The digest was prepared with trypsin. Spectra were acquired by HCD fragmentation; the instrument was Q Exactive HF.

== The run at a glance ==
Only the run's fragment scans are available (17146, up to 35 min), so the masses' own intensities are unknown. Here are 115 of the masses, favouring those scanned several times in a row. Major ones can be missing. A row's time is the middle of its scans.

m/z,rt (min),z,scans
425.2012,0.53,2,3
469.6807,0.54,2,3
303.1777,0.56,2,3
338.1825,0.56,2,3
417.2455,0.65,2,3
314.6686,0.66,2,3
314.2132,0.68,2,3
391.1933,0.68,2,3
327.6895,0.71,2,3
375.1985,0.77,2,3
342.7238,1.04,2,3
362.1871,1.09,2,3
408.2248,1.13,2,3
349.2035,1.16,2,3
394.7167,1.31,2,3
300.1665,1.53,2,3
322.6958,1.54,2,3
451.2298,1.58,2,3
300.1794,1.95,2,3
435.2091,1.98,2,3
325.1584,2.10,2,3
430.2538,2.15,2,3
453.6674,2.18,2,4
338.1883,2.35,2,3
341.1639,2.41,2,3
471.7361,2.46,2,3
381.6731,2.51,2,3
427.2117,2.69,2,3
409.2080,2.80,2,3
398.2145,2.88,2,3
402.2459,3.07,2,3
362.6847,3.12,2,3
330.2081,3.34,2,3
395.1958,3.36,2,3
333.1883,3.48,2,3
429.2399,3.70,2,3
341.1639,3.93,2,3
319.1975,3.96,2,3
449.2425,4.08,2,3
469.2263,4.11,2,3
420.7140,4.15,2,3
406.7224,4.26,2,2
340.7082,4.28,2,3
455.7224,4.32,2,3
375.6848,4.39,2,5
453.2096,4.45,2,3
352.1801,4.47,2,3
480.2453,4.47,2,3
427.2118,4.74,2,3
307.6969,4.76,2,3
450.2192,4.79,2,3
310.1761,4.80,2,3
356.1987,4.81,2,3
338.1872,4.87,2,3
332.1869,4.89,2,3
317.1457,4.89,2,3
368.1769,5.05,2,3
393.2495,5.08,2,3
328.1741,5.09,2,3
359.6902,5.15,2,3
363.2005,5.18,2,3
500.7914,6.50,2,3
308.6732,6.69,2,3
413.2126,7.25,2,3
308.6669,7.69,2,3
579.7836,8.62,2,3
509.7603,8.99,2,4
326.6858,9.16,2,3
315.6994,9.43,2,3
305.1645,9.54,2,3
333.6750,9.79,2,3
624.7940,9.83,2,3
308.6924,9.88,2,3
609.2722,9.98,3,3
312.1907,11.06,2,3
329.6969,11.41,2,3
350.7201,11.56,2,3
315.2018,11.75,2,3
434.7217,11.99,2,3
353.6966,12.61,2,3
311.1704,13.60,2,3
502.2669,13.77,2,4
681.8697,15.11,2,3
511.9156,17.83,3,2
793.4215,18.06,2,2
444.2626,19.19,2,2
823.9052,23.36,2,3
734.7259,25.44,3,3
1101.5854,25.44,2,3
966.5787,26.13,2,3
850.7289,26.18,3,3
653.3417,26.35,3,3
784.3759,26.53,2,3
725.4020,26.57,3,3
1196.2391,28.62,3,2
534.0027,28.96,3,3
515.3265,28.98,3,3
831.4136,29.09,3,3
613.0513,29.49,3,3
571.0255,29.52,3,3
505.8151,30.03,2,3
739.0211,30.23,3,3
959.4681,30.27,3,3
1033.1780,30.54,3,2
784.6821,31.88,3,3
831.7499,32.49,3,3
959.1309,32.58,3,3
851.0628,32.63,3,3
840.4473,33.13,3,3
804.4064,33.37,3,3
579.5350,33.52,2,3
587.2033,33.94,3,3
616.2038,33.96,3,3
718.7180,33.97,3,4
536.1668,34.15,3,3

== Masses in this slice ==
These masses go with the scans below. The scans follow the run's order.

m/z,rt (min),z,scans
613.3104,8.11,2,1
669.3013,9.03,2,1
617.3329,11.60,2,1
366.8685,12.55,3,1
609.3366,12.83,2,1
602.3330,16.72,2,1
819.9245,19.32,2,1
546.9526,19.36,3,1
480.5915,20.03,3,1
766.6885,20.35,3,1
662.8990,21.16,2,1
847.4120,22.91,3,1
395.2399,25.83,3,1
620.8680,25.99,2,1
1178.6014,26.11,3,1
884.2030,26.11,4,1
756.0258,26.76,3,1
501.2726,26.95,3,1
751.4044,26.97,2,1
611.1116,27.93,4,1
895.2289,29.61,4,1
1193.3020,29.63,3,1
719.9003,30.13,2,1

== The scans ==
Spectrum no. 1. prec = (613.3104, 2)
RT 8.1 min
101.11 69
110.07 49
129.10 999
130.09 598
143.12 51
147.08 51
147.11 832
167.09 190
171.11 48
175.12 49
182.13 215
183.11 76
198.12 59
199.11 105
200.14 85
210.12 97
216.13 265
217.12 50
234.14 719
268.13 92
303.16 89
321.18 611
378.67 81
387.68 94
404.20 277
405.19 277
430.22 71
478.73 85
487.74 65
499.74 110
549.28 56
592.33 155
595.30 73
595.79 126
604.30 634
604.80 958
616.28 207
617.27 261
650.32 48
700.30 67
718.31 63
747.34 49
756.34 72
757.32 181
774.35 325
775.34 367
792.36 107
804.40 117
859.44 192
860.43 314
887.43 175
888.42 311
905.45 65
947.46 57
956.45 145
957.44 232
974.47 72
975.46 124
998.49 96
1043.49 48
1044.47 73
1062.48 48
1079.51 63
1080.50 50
Peptide: QVH(cam)PDTGISSK
Reliability: strong
Identified fragments: 147.11 is y1; 234.14 is y2; 321.18 is y3; 592.33 is y6; 804.40 is y8; 998.49 is y9; 499.74 is y9++; 549.28 is y10++; 792.36 is b7; 905.45 is b8; 1079.51 is b10; 129.10 is y1-H2O; 130.09 is y1-NH3; 216.13 is y2-H2O; 217.12 is y2-NH3; 303.16 is y3-H2O; 210.12 is b2-H2O; 404.20 is b3-H2O; 405.19 is b3-NH3; 616.28 is b5-H2O; 617.27 is b5-NH3; 718.31 is b6-NH3; 774.35 is b7-H2O; 775.34 is b7-NH3; 387.68 is b7-H2O++; 887.43 is b8-H2O; 888.42 is b8-NH3; 974.47 is b9-H2O; 975.46 is b9-NH3; 487.74 is b9-H2O++; 1062.48 is b10-NH3; 200.14 is a2; 604.30 is p-H2O++; 604.80 is p-NH3++; 143.12 is internal-GI-CO; 171.11 is internal-GI; 101.11 is K immonium; 110.07 is H immonium

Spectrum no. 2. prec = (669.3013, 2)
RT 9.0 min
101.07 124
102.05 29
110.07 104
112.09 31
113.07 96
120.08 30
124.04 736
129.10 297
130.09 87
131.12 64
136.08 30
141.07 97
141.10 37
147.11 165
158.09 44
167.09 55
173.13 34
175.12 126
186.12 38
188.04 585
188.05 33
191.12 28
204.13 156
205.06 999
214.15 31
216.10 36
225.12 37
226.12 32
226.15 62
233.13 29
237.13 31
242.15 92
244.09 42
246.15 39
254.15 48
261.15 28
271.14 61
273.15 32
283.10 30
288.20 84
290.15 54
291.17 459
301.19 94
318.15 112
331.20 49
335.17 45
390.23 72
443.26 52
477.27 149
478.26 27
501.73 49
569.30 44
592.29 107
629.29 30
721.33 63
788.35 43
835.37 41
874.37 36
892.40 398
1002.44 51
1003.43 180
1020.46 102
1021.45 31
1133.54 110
Peptide: GM(ox)IQGNEDSVSGK
Reliability: very strong
Identified fragments: 147.11 is y1; 204.13 is y2; 291.17 is y3; 390.23 is y4; 477.27 is y5; 592.29 is y6; 721.33 is y7; 835.37 is y8; 892.40 is y9; 1020.46 is y10; 1133.54 is y11; 205.06 is b2; 318.15 is b3; 129.10 is y1-H2O; 130.09 is y1-NH3; 186.12 is y2-H2O; 273.15 is y3-H2O; 1002.44 is y10-H2O; 1003.43 is y10-NH3; 501.73 is y10-H2O++; 141.07 is b2-CH4SO; 254.15 is b3-CH4SO; 290.15 is a3; 214.15 is internal-IQ-CO; 216.10 is internal-NE-CO; 242.15 is internal-IQ; 244.09 is internal-NE; 101.07 is Q immonium; 102.05 is E immonium

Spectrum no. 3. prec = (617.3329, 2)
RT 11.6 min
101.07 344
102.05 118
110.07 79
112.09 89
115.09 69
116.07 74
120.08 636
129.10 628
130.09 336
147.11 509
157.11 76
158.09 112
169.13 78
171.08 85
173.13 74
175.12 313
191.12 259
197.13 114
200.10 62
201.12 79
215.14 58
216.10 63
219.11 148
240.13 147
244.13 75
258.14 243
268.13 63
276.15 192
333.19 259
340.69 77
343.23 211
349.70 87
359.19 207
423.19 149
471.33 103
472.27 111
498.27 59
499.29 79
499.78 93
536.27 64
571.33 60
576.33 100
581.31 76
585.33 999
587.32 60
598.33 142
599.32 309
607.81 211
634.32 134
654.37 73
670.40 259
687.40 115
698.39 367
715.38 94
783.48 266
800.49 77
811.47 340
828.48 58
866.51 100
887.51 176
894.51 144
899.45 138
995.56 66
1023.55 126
Peptide: RGVANTVLM(ox)EK
Reliability: very strong
Identified fragments: 147.11 is y1; 276.15 is y2; 423.19 is y3; 536.27 is y4; 498.27 is b5; 599.32 is b6; 698.39 is b7; 349.70 is b7++; 811.47 is b8; 129.10 is y1-H2O; 130.09 is y1-NH3; 258.14 is y2-H2O; 359.19 is y3-CH4SO; 472.27 is y4-CH4SO; 581.31 is b6-H2O; 340.69 is b7-H2O++; 894.51 is b9-CH4SO; 1023.55 is b10-CH4SO; 571.33 is a6; 670.40 is a7; 783.48 is a8; 585.33 is p-CH4SO++; 102.05 is E immonium; 112.09 is R-NH3 immonium
Another precursor seems to contribute: FAQSLTDKPVK, 2+, precursor 617.35. Ions: 219.11 is b2; 343.23 is y3; 687.40 is y6; 800.49 is y7; 887.51 is y8

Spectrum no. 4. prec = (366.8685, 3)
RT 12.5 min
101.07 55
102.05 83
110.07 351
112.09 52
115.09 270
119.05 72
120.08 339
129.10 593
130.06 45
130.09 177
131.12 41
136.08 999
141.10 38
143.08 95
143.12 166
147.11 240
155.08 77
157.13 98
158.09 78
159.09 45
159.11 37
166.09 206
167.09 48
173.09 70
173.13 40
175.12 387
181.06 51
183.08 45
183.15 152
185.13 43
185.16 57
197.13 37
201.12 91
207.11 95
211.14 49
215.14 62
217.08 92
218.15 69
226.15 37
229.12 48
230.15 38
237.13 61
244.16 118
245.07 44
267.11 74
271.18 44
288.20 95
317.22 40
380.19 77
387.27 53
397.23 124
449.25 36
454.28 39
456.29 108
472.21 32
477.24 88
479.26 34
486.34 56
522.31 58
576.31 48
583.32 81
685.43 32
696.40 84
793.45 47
Peptide: AAYPLEHVAK
Reliability: very strong
Identified fragments: 147.11 is y1; 218.15 is y2; 317.22 is y3; 159.11 is y3++; 454.28 is y4; 583.32 is y5; 696.40 is y6; 793.45 is y7; 397.23 is y7++; 143.08 is b2; 129.10 is y1-H2O; 130.09 is y1-NH3; 201.12 is y2-NH3; 115.09 is a2; 380.19 is internal-LEH; 477.24 is internal-PLEH; 576.31 is internal-PLEHV; 102.05 is E immonium; 110.07 is H immonium; 136.08 is Y immonium

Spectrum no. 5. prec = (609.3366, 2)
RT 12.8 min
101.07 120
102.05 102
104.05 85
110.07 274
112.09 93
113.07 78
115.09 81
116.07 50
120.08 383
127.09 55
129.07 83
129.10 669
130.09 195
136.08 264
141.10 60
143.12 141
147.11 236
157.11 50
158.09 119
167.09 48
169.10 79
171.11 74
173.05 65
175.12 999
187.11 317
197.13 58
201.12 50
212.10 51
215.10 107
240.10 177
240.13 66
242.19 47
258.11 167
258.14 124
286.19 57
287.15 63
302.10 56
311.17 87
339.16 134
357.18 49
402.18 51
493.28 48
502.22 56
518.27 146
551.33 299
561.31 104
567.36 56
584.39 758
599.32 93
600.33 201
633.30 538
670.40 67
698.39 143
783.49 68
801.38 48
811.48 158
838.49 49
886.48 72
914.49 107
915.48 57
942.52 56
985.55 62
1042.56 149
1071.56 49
Peptide: no confident match

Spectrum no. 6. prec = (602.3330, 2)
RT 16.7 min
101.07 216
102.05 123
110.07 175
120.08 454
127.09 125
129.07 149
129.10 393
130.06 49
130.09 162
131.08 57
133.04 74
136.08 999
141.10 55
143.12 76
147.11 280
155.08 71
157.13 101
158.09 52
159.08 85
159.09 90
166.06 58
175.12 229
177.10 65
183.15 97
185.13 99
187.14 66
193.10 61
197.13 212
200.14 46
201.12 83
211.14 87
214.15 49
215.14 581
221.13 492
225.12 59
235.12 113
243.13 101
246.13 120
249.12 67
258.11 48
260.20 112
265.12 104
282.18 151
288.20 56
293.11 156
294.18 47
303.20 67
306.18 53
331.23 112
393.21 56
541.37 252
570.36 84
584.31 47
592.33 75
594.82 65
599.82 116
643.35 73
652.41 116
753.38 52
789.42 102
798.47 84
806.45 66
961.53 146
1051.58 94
Peptide: EIYEQPLALK
Reliability: very strong
Identified fragments: 147.11 is y1; 260.20 is y2; 331.23 is y3; 541.37 is y5; 798.47 is y7; 961.53 is y8; 243.13 is b2; 129.10 is y1-H2O; 130.09 is y1-NH3; 652.41 is y6-NH3; 225.12 is b2-H2O; 102.05 is a1; 215.14 is a2; 282.18 is internal-PLA; 101.07 is Q immonium; 136.08 is Y immonium

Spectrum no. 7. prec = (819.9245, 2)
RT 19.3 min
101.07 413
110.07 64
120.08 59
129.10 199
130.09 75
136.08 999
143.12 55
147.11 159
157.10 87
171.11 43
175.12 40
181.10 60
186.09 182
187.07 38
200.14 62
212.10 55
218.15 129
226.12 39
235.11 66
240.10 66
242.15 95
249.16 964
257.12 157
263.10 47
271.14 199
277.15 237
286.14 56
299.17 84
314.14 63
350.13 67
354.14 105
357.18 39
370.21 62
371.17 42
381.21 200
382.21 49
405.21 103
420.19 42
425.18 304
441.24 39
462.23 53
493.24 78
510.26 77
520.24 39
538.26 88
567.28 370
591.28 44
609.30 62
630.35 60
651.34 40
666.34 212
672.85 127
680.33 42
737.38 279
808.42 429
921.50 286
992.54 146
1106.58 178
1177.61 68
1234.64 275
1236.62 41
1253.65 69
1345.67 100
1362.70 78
Peptide: YIQGANALAAVGEYAK
Reliability: very strong
Identified fragments: 147.11 is y1; 218.15 is y2; 381.21 is y3; 510.26 is y4; 567.28 is y5; 666.34 is y6; 737.38 is y7; 808.42 is y8; 921.50 is y9; 992.54 is y10; 1106.58 is y11; 1177.61 is y12; 1234.64 is y13; 1362.70 is y14; 277.15 is b2; 405.21 is b3; 462.23 is b4; 129.10 is y1-H2O; 130.09 is y1-NH3; 200.14 is y2-H2O; 1345.67 is y14-NH3; 672.85 is y14-H2O++; 249.16 is a2; 143.12 is internal-AV-CO; 157.10 is internal-VG; 171.11 is internal-AV; 186.09 is internal-QG; 187.07 is internal-GE; 235.11 is internal-YA; 242.15 is internal-IQ; 257.12 is internal-QGA; 286.14 is internal-VGE; 299.17 is internal-IQG; 314.14 is internal-GANA; 350.13 is internal-GEY; 357.18 is internal-AVGE; 370.21 is internal-IQGA; 371.17 is internal-QGAN; 101.07 is Q immonium; 136.08 is Y immonium

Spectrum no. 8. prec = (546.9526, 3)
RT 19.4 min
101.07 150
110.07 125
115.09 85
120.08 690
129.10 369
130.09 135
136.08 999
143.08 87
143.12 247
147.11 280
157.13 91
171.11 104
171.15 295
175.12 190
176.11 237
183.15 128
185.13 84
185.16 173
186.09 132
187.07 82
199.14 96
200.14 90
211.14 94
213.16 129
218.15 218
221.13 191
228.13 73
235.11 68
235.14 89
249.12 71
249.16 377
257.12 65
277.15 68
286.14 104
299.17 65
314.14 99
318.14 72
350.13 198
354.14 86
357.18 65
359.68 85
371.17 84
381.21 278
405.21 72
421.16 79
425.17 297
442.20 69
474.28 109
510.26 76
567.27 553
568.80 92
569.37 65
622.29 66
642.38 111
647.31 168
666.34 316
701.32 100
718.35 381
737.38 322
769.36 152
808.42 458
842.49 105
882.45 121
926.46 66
Same neutral mass as scan 7, in a different charge state and at about the same time. Shared peaks include that scan's y1, y2, y3, y4, y5, y6, y7 and y8.
Peptide: YIQGANALAAVGEYAK
Reliability: very strong
Identified fragments: 147.11 is y1; 218.15 is y2; 381.21 is y3; 510.26 is y4; 567.27 is y5; 666.34 is y6; 737.38 is y7; 808.42 is y8; 277.15 is b2; 405.21 is b3; 647.31 is b6; 718.35 is b7; 129.10 is y1-H2O; 130.09 is y1-NH3; 200.14 is y2-H2O; 701.32 is b7-NH3; 249.16 is a2; 115.09 is internal-AA-CO; 143.08 is internal-AA; 143.12 is internal-AV-CO; 157.13 is internal-AL-CO; 171.11 is internal-AV; 185.13 is internal-AL; 186.09 is internal-QG; 187.07 is internal-GE; 228.13 is internal-AVG; 235.11 is internal-YA; 257.12 is internal-QGA; 286.14 is internal-VGE; 299.17 is internal-IQG; 314.14 is internal-GANA; 350.13 is internal-GEY; 357.18 is internal-AVGE; 371.17 is internal-QGAN; 101.07 is Q immonium; 136.08 is Y immonium

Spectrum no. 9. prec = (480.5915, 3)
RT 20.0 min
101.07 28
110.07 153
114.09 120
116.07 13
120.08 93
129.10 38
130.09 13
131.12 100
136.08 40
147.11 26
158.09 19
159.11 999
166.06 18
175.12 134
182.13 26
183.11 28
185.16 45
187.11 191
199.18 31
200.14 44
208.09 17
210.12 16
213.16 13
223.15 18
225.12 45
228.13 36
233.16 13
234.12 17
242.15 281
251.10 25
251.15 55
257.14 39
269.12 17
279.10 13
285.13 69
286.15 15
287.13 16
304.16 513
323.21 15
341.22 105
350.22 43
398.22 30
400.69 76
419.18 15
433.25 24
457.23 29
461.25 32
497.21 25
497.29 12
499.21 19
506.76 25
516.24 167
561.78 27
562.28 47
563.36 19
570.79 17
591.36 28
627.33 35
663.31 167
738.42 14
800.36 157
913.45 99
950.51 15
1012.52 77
Peptide: SVLQVLHFPDER
Reliability: very strong
Identified fragments: 175.12 is y1; 304.16 is y2; 419.18 is y3; 516.24 is y4; 663.31 is y5; 800.36 is y6; 400.69 is y6++; 913.45 is y7; 457.23 is y7++; 1012.52 is y8; 506.76 is y8++; 570.79 is y9++; 627.33 is y10++; 187.11 is b2; 158.09 is y1-NH3; 286.15 is y2-H2O; 287.13 is y2-NH3; 499.21 is y4-NH3; 561.78 is y9-H2O++; 562.28 is y9-NH3++; 159.11 is a2; 185.16 is internal-VL-CO; 200.14 is internal-QV-CO; 213.16 is internal-VL; 223.15 is internal-LH-CO; 228.13 is internal-QV; 242.15 is internal-LQ; 251.15 is internal-LH; 257.14 is internal-HF-CO; 285.13 is internal-HF; 341.22 is internal-VLQ; 350.22 is internal-VLH; 398.22 is internal-LHF; 497.21 is internal-HFPD; 497.29 is internal-VLHF; 101.07 is Q immonium; 110.07 is H immonium; 120.08 is F immonium

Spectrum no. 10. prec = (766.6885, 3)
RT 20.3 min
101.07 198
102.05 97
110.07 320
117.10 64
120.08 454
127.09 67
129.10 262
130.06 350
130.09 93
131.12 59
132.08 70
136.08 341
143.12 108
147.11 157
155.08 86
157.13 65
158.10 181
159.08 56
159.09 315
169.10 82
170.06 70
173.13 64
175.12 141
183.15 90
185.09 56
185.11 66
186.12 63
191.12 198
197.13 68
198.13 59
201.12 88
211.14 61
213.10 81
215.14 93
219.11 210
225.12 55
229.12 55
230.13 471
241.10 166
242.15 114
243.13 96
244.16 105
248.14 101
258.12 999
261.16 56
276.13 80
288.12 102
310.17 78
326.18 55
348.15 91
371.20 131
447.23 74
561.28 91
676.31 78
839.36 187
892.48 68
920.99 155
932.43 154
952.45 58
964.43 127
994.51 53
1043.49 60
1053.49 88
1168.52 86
Peptide: WALPGPM(ox)TM(ox)IDTLYDNHYK
Reliability: very strong
Identified fragments: 147.11 is y1; 310.17 is y2; 447.23 is y3; 561.28 is y4; 676.31 is y5; 839.36 is y6; 952.45 is y7; 1053.49 is y8; 1168.52 is y9; 964.43 is y16++; 258.12 is b2; 129.10 is y1-H2O; 130.09 is y1-NH3; 932.43 is y16-CH4SO++; 230.13 is a2; 127.09 is internal-PG-CO; 155.08 is internal-PG; 183.15 is internal-LP-CO; 197.13 is internal-TL-H2O; 201.12 is internal-ID-CO; 211.14 is internal-LP; 215.14 is internal-TL; 229.12 is internal-ID; 110.07 is H immonium; 136.08 is Y immonium; 159.09 is W immonium

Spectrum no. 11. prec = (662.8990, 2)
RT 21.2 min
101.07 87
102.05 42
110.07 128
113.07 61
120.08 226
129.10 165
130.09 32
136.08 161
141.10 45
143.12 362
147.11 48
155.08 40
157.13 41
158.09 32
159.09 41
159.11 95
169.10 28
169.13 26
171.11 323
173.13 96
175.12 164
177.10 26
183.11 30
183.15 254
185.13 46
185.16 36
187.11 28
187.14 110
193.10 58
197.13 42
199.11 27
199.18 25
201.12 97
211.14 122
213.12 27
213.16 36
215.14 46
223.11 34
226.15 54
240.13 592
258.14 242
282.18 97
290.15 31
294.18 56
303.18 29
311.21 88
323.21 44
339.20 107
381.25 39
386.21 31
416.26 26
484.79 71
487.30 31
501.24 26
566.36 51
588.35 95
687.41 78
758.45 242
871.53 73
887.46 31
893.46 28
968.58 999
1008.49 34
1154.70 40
Peptide: GISVPIAVTALGAR
Reliability: very strong
Identified fragments: 175.12 is y1; 303.18 is y3; 416.26 is y4; 487.30 is y5; 588.35 is y6; 687.41 is y7; 758.45 is y8; 871.53 is y9; 968.58 is y10; 484.79 is y10++; 171.11 is b2; 258.14 is b3; 158.09 is y1-NH3; 240.13 is b3-H2O; 339.20 is b4-H2O; 143.12 is a2; 157.13 is internal-IA-CO; 159.11 is internal-SV-CO; 169.10 is internal-SV-H2O; 169.13 is internal-VP-CO; 173.13 is internal-IS-CO; 183.11 is internal-IS-H2O; 183.15 is internal-PI-CO; 185.13 is internal-IA; 187.11 is internal-SV; 197.13 is internal-VP; 201.12 is internal-IS; 211.14 is internal-PI; 282.18 is internal-PIA; 381.25 is internal-VPIA

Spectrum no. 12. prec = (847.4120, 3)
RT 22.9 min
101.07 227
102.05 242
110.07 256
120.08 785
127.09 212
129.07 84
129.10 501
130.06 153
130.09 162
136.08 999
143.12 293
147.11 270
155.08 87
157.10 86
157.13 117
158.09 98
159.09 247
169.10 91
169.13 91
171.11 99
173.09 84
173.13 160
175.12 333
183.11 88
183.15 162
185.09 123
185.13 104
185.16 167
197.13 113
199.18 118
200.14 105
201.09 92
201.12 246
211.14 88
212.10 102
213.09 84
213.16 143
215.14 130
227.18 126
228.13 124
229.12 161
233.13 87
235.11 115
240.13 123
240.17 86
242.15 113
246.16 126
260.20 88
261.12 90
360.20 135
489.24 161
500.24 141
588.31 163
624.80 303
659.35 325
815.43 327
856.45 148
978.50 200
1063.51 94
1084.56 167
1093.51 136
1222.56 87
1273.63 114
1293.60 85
Peptide: no peptide assigned

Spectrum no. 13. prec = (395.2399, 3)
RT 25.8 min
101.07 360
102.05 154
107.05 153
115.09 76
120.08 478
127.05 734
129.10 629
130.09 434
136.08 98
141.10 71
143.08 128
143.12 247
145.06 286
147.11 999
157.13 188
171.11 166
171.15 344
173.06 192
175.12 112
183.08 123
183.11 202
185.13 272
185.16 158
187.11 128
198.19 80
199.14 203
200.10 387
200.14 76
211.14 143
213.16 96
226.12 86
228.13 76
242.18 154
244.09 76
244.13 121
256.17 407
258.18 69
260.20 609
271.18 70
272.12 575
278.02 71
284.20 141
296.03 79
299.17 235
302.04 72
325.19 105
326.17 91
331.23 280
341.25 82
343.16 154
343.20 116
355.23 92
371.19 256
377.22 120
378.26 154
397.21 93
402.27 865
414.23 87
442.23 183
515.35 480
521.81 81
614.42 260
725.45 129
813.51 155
Peptide: GDVVAQVIAALK
Reliability: very strong
Identified fragments: 147.11 is y1; 260.20 is y2; 331.23 is y3; 402.27 is y4; 515.35 is y5; 258.18 is y5++; 614.42 is y6; 813.51 is y8; 173.06 is b2; 272.12 is b3; 371.19 is b4; 442.23 is b5; 129.10 is y1-H2O; 130.09 is y1-NH3; 242.18 is y2-H2O; 725.45 is y7-NH3; 145.06 is a2; 244.13 is a3; 343.20 is a4; 414.23 is a5; 115.09 is internal-AA-CO; 143.08 is internal-AA; 143.12 is internal-VA-CO; 157.13 is internal-IA-CO; 171.11 is internal-VA; 171.15 is internal-VV-CO; 185.13 is internal-IA; 185.16 is internal-VI-CO; 199.14 is internal-VV; 200.10 is internal-AQ; 200.14 is internal-QV-CO; 213.16 is internal-VI; 228.13 is internal-QV; 256.17 is internal-IAA; 284.20 is internal-VIA; 299.17 is internal-VAQ; 355.23 is internal-VIAA; 101.07 is Q immonium

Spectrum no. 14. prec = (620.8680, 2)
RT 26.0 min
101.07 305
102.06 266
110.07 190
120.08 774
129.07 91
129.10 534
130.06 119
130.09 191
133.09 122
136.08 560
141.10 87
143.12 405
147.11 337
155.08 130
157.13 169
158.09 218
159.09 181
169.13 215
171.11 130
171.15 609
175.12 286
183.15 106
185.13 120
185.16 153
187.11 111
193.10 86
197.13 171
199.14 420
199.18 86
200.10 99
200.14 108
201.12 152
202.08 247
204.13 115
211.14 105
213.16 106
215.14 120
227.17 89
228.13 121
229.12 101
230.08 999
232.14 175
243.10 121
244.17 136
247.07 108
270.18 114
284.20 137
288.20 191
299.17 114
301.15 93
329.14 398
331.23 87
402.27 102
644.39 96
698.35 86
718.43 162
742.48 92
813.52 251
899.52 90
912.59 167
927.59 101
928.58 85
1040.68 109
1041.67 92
Against scan 13, the neutral mass is about 57.02 Da heavier. Recurring here: that scan's y1, y3, y4 and y8. Moved by the same mass: that scan's b2 to 230.08, b3 to 329.14.
Peptide: (cam)-GDVVAQVIAALK
Reliability: moderate
Lower-ranked matches: GD(cam)VVAQVIAALK [very weak]
The doubt is over which residue is modified.
Identified fragments (first sequence): 147.11 is y1; 331.23 is y3; 402.27 is y4; 742.48 is y7; 813.52 is y8; 912.59 is y9; 230.08 is b2; 329.14 is b3; 129.10 is y1-H2O; 130.09 is y1-NH3; 202.08 is a2; 301.15 is a3; 270.18 is internal-VVA; 284.20 is internal-VIA; 299.17 is internal-VAQ; 101.07 is Q immonium

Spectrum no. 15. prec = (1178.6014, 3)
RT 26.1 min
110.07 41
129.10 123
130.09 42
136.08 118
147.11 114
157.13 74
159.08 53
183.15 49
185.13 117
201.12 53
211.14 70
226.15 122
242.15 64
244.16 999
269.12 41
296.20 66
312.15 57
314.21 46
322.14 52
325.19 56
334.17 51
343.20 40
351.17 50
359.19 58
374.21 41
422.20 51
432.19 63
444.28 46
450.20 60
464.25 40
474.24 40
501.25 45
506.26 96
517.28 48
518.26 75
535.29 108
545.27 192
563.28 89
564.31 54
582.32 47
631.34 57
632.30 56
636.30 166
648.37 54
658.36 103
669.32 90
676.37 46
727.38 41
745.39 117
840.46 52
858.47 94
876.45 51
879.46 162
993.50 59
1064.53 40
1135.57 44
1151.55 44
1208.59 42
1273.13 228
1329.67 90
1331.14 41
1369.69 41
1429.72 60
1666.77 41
Peptide: LAGTGYLSILPVDQGIEHSAAASFAANPLYFDPK
Reliability: very strong
Identified fragments: 147.11 is y1; 244.16 is y2; 359.19 is y3; 506.26 is y4; 669.32 is y5; 879.46 is y7; 993.50 is y8; 1064.53 is y9; 1135.57 is y10; 1273.13 is y24++; 1329.67 is y25++; 1429.72 is y27++; 185.13 is b2; 242.15 is b3; 343.20 is b4; 563.28 is b6; 676.37 is b7; 129.10 is y1-H2O; 130.09 is y1-NH3; 226.15 is y2-H2O; 325.19 is b4-H2O; 545.27 is b6-H2O; 658.36 is b7-H2O; 745.39 is b8-H2O; 858.47 is b9-H2O; 157.13 is a2; 535.29 is a6; 648.37 is a7; 159.08 is internal-GT; 183.15 is internal-LP-CO; 201.12 is internal-LS; 211.14 is internal-LP; 296.20 is internal-LSI-H2O; 312.15 is internal-PVD; 314.21 is internal-LSI; 322.14 is internal-TGY; 334.17 is internal-GYL; 374.21 is internal-PLY; 636.30 is internal-PLYFD; 110.07 is H immonium; 136.08 is Y immonium

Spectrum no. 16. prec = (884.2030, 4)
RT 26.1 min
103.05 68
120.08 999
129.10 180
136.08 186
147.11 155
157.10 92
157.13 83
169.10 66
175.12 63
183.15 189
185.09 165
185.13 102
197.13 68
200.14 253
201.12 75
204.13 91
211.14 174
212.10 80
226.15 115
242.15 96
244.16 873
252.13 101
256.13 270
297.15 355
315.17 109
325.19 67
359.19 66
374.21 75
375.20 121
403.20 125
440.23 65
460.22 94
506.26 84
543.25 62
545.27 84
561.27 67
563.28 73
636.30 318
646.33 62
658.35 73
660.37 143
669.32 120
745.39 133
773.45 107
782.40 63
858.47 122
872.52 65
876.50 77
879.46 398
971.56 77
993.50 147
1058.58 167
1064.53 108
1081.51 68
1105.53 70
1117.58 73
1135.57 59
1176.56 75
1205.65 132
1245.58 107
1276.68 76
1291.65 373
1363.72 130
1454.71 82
Same neutral mass as scan 15, at another charge and at about the same time. Recurring here: scan 15's y2, y3, y4, y5, y7, y8, y9 and y10.
Peptide: LAGTGYLSILPVDQGIEHSAAASFAANPLYFDPK
Reliability: strong
Identified fragments: 147.11 is y1; 244.16 is y2; 359.19 is y3; 506.26 is y4; 669.32 is y5; 782.40 is y6; 879.46 is y7; 440.23 is y7++; 993.50 is y8; 1064.53 is y9; 1135.57 is y10; 185.13 is b2; 242.15 is b3; 563.28 is b6; 129.10 is y1-H2O; 226.15 is y2-H2O; 325.19 is b4-H2O; 545.27 is b6-H2O; 658.35 is b7-H2O; 745.39 is b8-H2O; 858.47 is b9-H2O; 971.56 is b10-H2O; 157.13 is a2; 183.15 is internal-LP-CO; 197.13 is internal-PV; 201.12 is internal-LS; 211.14 is internal-LP; 212.10 is internal-NP; 374.21 is internal-PLY; 636.30 is internal-PLYFD; 120.08 is F immonium; 136.08 is Y immonium

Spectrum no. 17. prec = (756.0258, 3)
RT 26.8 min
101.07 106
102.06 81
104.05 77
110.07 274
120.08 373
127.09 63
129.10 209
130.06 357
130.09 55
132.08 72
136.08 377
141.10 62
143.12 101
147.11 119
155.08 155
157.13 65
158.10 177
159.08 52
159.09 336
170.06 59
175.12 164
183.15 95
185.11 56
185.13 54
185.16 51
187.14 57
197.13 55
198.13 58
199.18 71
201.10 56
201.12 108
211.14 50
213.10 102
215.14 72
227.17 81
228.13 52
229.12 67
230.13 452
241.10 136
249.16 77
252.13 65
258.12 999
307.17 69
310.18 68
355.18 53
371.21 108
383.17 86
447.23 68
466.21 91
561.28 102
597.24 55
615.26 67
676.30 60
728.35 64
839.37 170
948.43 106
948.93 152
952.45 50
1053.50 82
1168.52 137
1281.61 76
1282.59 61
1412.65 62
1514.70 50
Compared with scan 10, the neutral mass is about 31.99 Da lighter. Shared peaks include that scan's y2, y3, y4, y5, y6, y7, y8 and y9. Moved by the same mass, divided by the ion's charge: that scan's y16++ to 948.43.
Peptide: WALPGPMTMIDTLYDNHYK
Reliability: very strong
Identified fragments: 147.11 is y1; 310.18 is y2; 447.23 is y3; 561.28 is y4; 676.30 is y5; 839.37 is y6; 952.45 is y7; 1053.50 is y8; 1168.52 is y9; 1281.61 is y10; 1412.65 is y11; 948.43 is y16++; 258.12 is b2; 371.21 is b3; 129.10 is y1-H2O; 130.09 is y1-NH3; 230.13 is a2; 127.09 is internal-PG-CO; 155.08 is internal-PG; 157.13 is internal-AL-CO; 183.15 is internal-LP-CO; 185.13 is internal-AL; 187.14 is internal-TL-CO; 197.13 is internal-TL-H2O; 201.12 is internal-ID-CO; 211.14 is internal-LP; 215.14 is internal-TL; 229.12 is internal-ID; 252.13 is internal-PGP; 383.17 is internal-PGPM; 615.26 is internal-PGPMTM; 104.05 is M immonium; 110.07 is H immonium; 136.08 is Y immonium; 159.09 is W immonium; 948.93 is y16++ iso1

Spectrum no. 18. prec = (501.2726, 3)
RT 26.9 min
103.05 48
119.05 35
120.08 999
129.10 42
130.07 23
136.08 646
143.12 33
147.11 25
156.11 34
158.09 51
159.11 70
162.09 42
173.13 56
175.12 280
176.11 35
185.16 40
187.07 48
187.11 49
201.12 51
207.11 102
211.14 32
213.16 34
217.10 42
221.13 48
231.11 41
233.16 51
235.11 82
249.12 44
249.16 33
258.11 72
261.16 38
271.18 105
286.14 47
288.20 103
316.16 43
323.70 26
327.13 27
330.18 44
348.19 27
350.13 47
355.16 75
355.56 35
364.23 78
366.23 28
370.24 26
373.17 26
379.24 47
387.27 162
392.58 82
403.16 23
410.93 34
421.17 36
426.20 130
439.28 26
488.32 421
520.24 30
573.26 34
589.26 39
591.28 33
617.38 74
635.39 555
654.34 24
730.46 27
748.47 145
Peptide: FSVADAYLFTVLR
Reliability: very strong
Identified fragments: 175.12 is y1; 288.20 is y2; 387.27 is y3; 488.32 is y4; 635.39 is y5; 748.47 is y6; 235.11 is b2; 520.24 is b5; 591.28 is b6; 158.09 is y1-NH3; 271.18 is y2-NH3; 370.24 is y3-NH3; 617.38 is y5-H2O; 730.46 is y6-H2O; 366.23 is y6-NH3++; 217.10 is b2-H2O; 316.16 is b3-H2O; 573.26 is b6-H2O; 207.11 is a2; 159.11 is internal-SV-CO; 173.13 is internal-TV-CO; 185.16 is internal-VL-CO; 187.07 is internal-AD; 187.11 is internal-SV; 201.12 is internal-TV; 213.16 is internal-VL; 221.13 is internal-FT-CO; 231.11 is internal-FT-H2O; 233.16 is internal-LF-CO; 249.12 is internal-FT; 258.11 is internal-ADA; 261.16 is internal-LF; 286.14 is internal-VAD; 348.19 is internal-AYL; 350.13 is internal-DAY; 373.17 is internal-SVAD; 421.17 is internal-ADAY; 120.08 is F immonium; 136.08 is Y immonium

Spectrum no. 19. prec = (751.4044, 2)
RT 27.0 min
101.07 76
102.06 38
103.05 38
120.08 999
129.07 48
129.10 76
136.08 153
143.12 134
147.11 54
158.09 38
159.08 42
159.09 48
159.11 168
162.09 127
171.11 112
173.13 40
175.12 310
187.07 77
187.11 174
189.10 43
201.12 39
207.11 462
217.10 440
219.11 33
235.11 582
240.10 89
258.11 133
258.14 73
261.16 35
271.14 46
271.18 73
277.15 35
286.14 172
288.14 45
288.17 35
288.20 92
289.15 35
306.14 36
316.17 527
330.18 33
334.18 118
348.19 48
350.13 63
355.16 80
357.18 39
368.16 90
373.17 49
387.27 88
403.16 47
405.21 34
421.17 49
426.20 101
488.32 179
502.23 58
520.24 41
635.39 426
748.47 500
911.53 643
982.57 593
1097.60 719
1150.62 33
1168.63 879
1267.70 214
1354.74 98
The same neutral mass as scan 18, in a different charge state and at about the same time. Recurring here: that scan's b2, b5, y1, y2, y3, y4, y5 and y6.
Peptide: FSVADAYLFTVLR
Reliability: very strong
Identified fragments: 175.12 is y1; 288.20 is y2; 387.27 is y3; 488.32 is y4; 635.39 is y5; 748.47 is y6; 911.53 is y7; 982.57 is y8; 1097.60 is y9; 1168.63 is y10; 1267.70 is y11; 1354.74 is y12; 235.11 is b2; 334.18 is b3; 405.21 is b4; 520.24 is b5; 158.09 is y1-NH3; 271.18 is y2-NH3; 1150.62 is y10-H2O; 217.10 is b2-H2O; 316.17 is b3-H2O; 502.23 is b5-H2O; 207.11 is a2; 143.12 is internal-VA-CO; 159.08 is internal-AD-CO; 159.11 is internal-SV-CO; 171.11 is internal-VA; 173.13 is internal-TV-CO; 187.07 is internal-AD; 187.11 is internal-SV; 201.12 is internal-TV; 258.11 is internal-ADA; 258.14 is internal-SVA; 261.16 is internal-LF; 277.15 is internal-YL; 286.14 is internal-VAD; 348.19 is internal-AYL; 350.13 is internal-DAY; 357.18 is internal-VADA; 373.17 is internal-SVAD; 421.17 is internal-ADAY; 120.08 is F immonium; 136.08 is Y immonium

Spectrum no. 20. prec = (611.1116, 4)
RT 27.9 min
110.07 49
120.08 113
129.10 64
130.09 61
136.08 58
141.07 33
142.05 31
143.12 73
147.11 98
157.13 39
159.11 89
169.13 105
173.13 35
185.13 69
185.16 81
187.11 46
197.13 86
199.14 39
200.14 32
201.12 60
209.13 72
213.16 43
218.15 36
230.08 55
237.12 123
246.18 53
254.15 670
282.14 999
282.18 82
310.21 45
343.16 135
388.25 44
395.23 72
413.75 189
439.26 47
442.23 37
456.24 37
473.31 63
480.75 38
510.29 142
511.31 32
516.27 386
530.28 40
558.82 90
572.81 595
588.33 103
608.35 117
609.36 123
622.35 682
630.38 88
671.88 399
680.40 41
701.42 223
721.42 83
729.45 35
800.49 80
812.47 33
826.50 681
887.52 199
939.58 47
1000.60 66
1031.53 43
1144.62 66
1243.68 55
Peptide: IAVHRPQGGDLVVVLSVIDNLVK
Reliability: very strong
Identified fragments: 147.11 is y1; 246.18 is y2; 473.31 is y4; 588.33 is y5; 701.42 is y6; 800.49 is y7; 887.52 is y8; 1000.60 is y9; 185.13 is b2; 1031.53 is b10; 516.27 is b10++; 1144.62 is b11; 572.81 is b11++; 1243.68 is b12; 622.35 is b12++; 671.88 is b13++; 721.42 is b14++; 129.10 is y1-H2O; 130.09 is y1-NH3; 812.47 is b16-H2O++; 157.13 is a2; 159.11 is internal-SV-CO; 173.13 is internal-LS-CO; 185.16 is internal-LV-CO; 187.11 is internal-SV; 199.14 is internal-VV; 201.12 is internal-LS; 213.16 is internal-LV; 230.08 is internal-DN; 343.16 is internal-IDN; 442.23 is internal-VIDN; 110.07 is H immonium

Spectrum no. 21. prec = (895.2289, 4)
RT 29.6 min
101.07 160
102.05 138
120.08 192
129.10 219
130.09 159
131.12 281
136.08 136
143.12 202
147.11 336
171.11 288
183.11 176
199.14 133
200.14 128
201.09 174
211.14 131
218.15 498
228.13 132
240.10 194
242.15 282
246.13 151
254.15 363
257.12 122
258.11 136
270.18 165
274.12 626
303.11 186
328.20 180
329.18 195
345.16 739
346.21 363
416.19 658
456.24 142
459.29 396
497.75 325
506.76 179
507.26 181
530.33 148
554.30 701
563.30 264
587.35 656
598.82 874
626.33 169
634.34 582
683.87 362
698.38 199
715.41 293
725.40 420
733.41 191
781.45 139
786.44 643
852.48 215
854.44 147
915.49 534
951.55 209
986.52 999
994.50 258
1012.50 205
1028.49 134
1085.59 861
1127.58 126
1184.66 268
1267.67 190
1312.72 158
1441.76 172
Peptide: LC(cam)AAPLVEGTLAAVVAANSGASLEQVVAEAQGALQAK
Reliability: very strong
Identified fragments: 147.11 is y1; 218.15 is y2; 346.21 is y3; 459.29 is y4; 530.33 is y5; 587.35 is y6; 715.41 is y7; 786.44 is y8; 915.49 is y9; 986.52 is y10; 1085.59 is y11; 1184.66 is y12; 1312.72 is y13; 1441.76 is y14; 274.12 is b2; 345.16 is b3; 416.19 is b4; 626.33 is b6; 725.40 is b7; 854.44 is b8; 1267.67 is b13; 129.10 is y1-H2O; 130.09 is y1-NH3; 200.14 is y2-H2O; 328.20 is y3-H2O; 329.18 is y3-NH3; 698.38 is y7-NH3; 994.50 is b10-H2O; 246.13 is a2; 143.12 is internal-AV-CO; 171.11 is internal-AV; 199.14 is internal-VV; 201.09 is internal-AE; 211.14 is internal-PL; 228.13 is internal-QV; 240.10 is internal-EQ-H2O; 242.15 is internal-LQ; 257.12 is internal-AAN; 258.11 is internal-EQ; 270.18 is internal-AVV; 303.11 is internal-C(cam)AA; 101.07 is Q immonium; 102.05 is E immonium

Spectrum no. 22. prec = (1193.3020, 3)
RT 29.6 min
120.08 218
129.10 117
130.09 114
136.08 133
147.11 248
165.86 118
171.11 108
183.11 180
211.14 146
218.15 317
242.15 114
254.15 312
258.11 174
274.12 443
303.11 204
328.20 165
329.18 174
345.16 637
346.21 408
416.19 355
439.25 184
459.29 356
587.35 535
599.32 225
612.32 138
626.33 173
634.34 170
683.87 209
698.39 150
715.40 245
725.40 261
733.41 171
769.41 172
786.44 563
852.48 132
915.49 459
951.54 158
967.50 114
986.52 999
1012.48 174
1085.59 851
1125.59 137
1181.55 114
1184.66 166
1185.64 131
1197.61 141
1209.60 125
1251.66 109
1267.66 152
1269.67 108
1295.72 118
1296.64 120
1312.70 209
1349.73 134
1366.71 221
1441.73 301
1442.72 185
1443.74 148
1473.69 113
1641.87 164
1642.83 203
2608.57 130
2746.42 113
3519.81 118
Same neutral mass as scan 21, in a different charge state and at about the same time. The peaks in common include that scan's y7, y8, y9, y10, y11, y12, y13 and y14.
Peptide: LC(cam)AAPLVEGTLAAVVAANSGASLEQVVAEAQGALQAK
Reliability: very strong
Identified fragments: 147.11 is y1; 218.15 is y2; 346.21 is y3; 459.29 is y4; 587.35 is y6; 715.40 is y7; 786.44 is y8; 915.49 is y9; 986.52 is y10; 1085.59 is y11; 1184.66 is y12; 1312.70 is y13; 1441.73 is y14; 1641.87 is y16; 274.12 is b2; 345.16 is b3; 416.19 is b4; 626.33 is b6; 725.40 is b7; 1125.59 is b11; 1267.66 is b13; 1366.71 is b14; 129.10 is y1-H2O; 130.09 is y1-NH3; 328.20 is y3-H2O; 329.18 is y3-NH3; 698.39 is y7-NH3; 769.41 is y8-NH3; 171.11 is internal-AV; 211.14 is internal-PL; 242.15 is internal-LQ; 258.11 is internal-EQ; 303.11 is internal-C(cam)AA; 439.25 is internal-PLVE

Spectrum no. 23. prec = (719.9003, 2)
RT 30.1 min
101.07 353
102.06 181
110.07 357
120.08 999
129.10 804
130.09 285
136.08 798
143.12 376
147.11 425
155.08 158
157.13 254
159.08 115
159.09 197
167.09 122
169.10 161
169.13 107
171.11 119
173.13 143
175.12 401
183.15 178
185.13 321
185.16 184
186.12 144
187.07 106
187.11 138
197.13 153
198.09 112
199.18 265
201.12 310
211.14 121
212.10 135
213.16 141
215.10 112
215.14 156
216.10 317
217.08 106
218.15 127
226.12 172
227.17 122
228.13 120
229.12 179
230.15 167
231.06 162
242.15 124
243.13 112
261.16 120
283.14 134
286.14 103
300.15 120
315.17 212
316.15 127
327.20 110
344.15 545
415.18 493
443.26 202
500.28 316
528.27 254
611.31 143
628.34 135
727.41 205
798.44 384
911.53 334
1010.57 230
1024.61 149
Peptide: DDLALIAVQGPQAK
Reliability: very strong
Identified fragments: 147.11 is y1; 218.15 is y2; 443.26 is y4; 500.28 is y5; 628.34 is y6; 727.41 is y7; 798.44 is y8; 911.53 is y9; 1024.61 is y10; 231.06 is b2; 344.15 is b3; 415.18 is b4; 528.27 is b5; 129.10 is y1-H2O; 130.09 is y1-NH3; 201.12 is y2-NH3; 611.31 is y6-NH3; 316.15 is a3; 283.14 is internal-QGP; 300.15 is internal-DLA; 101.07 is Q immonium

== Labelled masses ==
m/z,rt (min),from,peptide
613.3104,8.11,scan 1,QVH(cam)PDTGISSK
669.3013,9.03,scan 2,GM(ox)IQGNEDSVSGK
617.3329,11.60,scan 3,RGVANTVLM(ox)EK
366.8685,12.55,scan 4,AAYPLEHVAK
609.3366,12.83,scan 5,no label
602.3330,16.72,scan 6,EIYEQPLALK
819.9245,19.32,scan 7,YIQGANALAAVGEYAK
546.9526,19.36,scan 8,YIQGANALAAVGEYAK
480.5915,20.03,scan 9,SVLQVLHFPDER
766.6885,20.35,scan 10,WALPGPM(ox)TM(ox)IDTLYDNHYK
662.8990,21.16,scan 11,GISVPIAVTALGAR
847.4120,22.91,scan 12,no label
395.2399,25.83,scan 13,GDVVAQVIAALK
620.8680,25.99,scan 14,(cam)-GDVVAQVIAALK (uncertain)
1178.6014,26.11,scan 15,LAGTGYLSILPVDQGIEHSAAASFAANPLYFDPK
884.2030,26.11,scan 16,LAGTGYLSILPVDQGIEHSAAASFAANPLYFDPK
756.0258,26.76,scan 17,WALPGPMTMIDTLYDNHYK
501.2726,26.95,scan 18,FSVADAYLFTVLR
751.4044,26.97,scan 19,FSVADAYLFTVLR
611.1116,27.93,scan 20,IAVHRPQGGDLVVVLSVIDNLVK
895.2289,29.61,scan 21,LC(cam)AAPLVEGTLAAVVAANSGASLEQVVAEAQGALQAK
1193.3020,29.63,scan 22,LC(cam)AAPLVEGTLAAVVAANSGASLEQVVAEAQGALQAK
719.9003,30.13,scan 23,DDLALIAVQGPQAK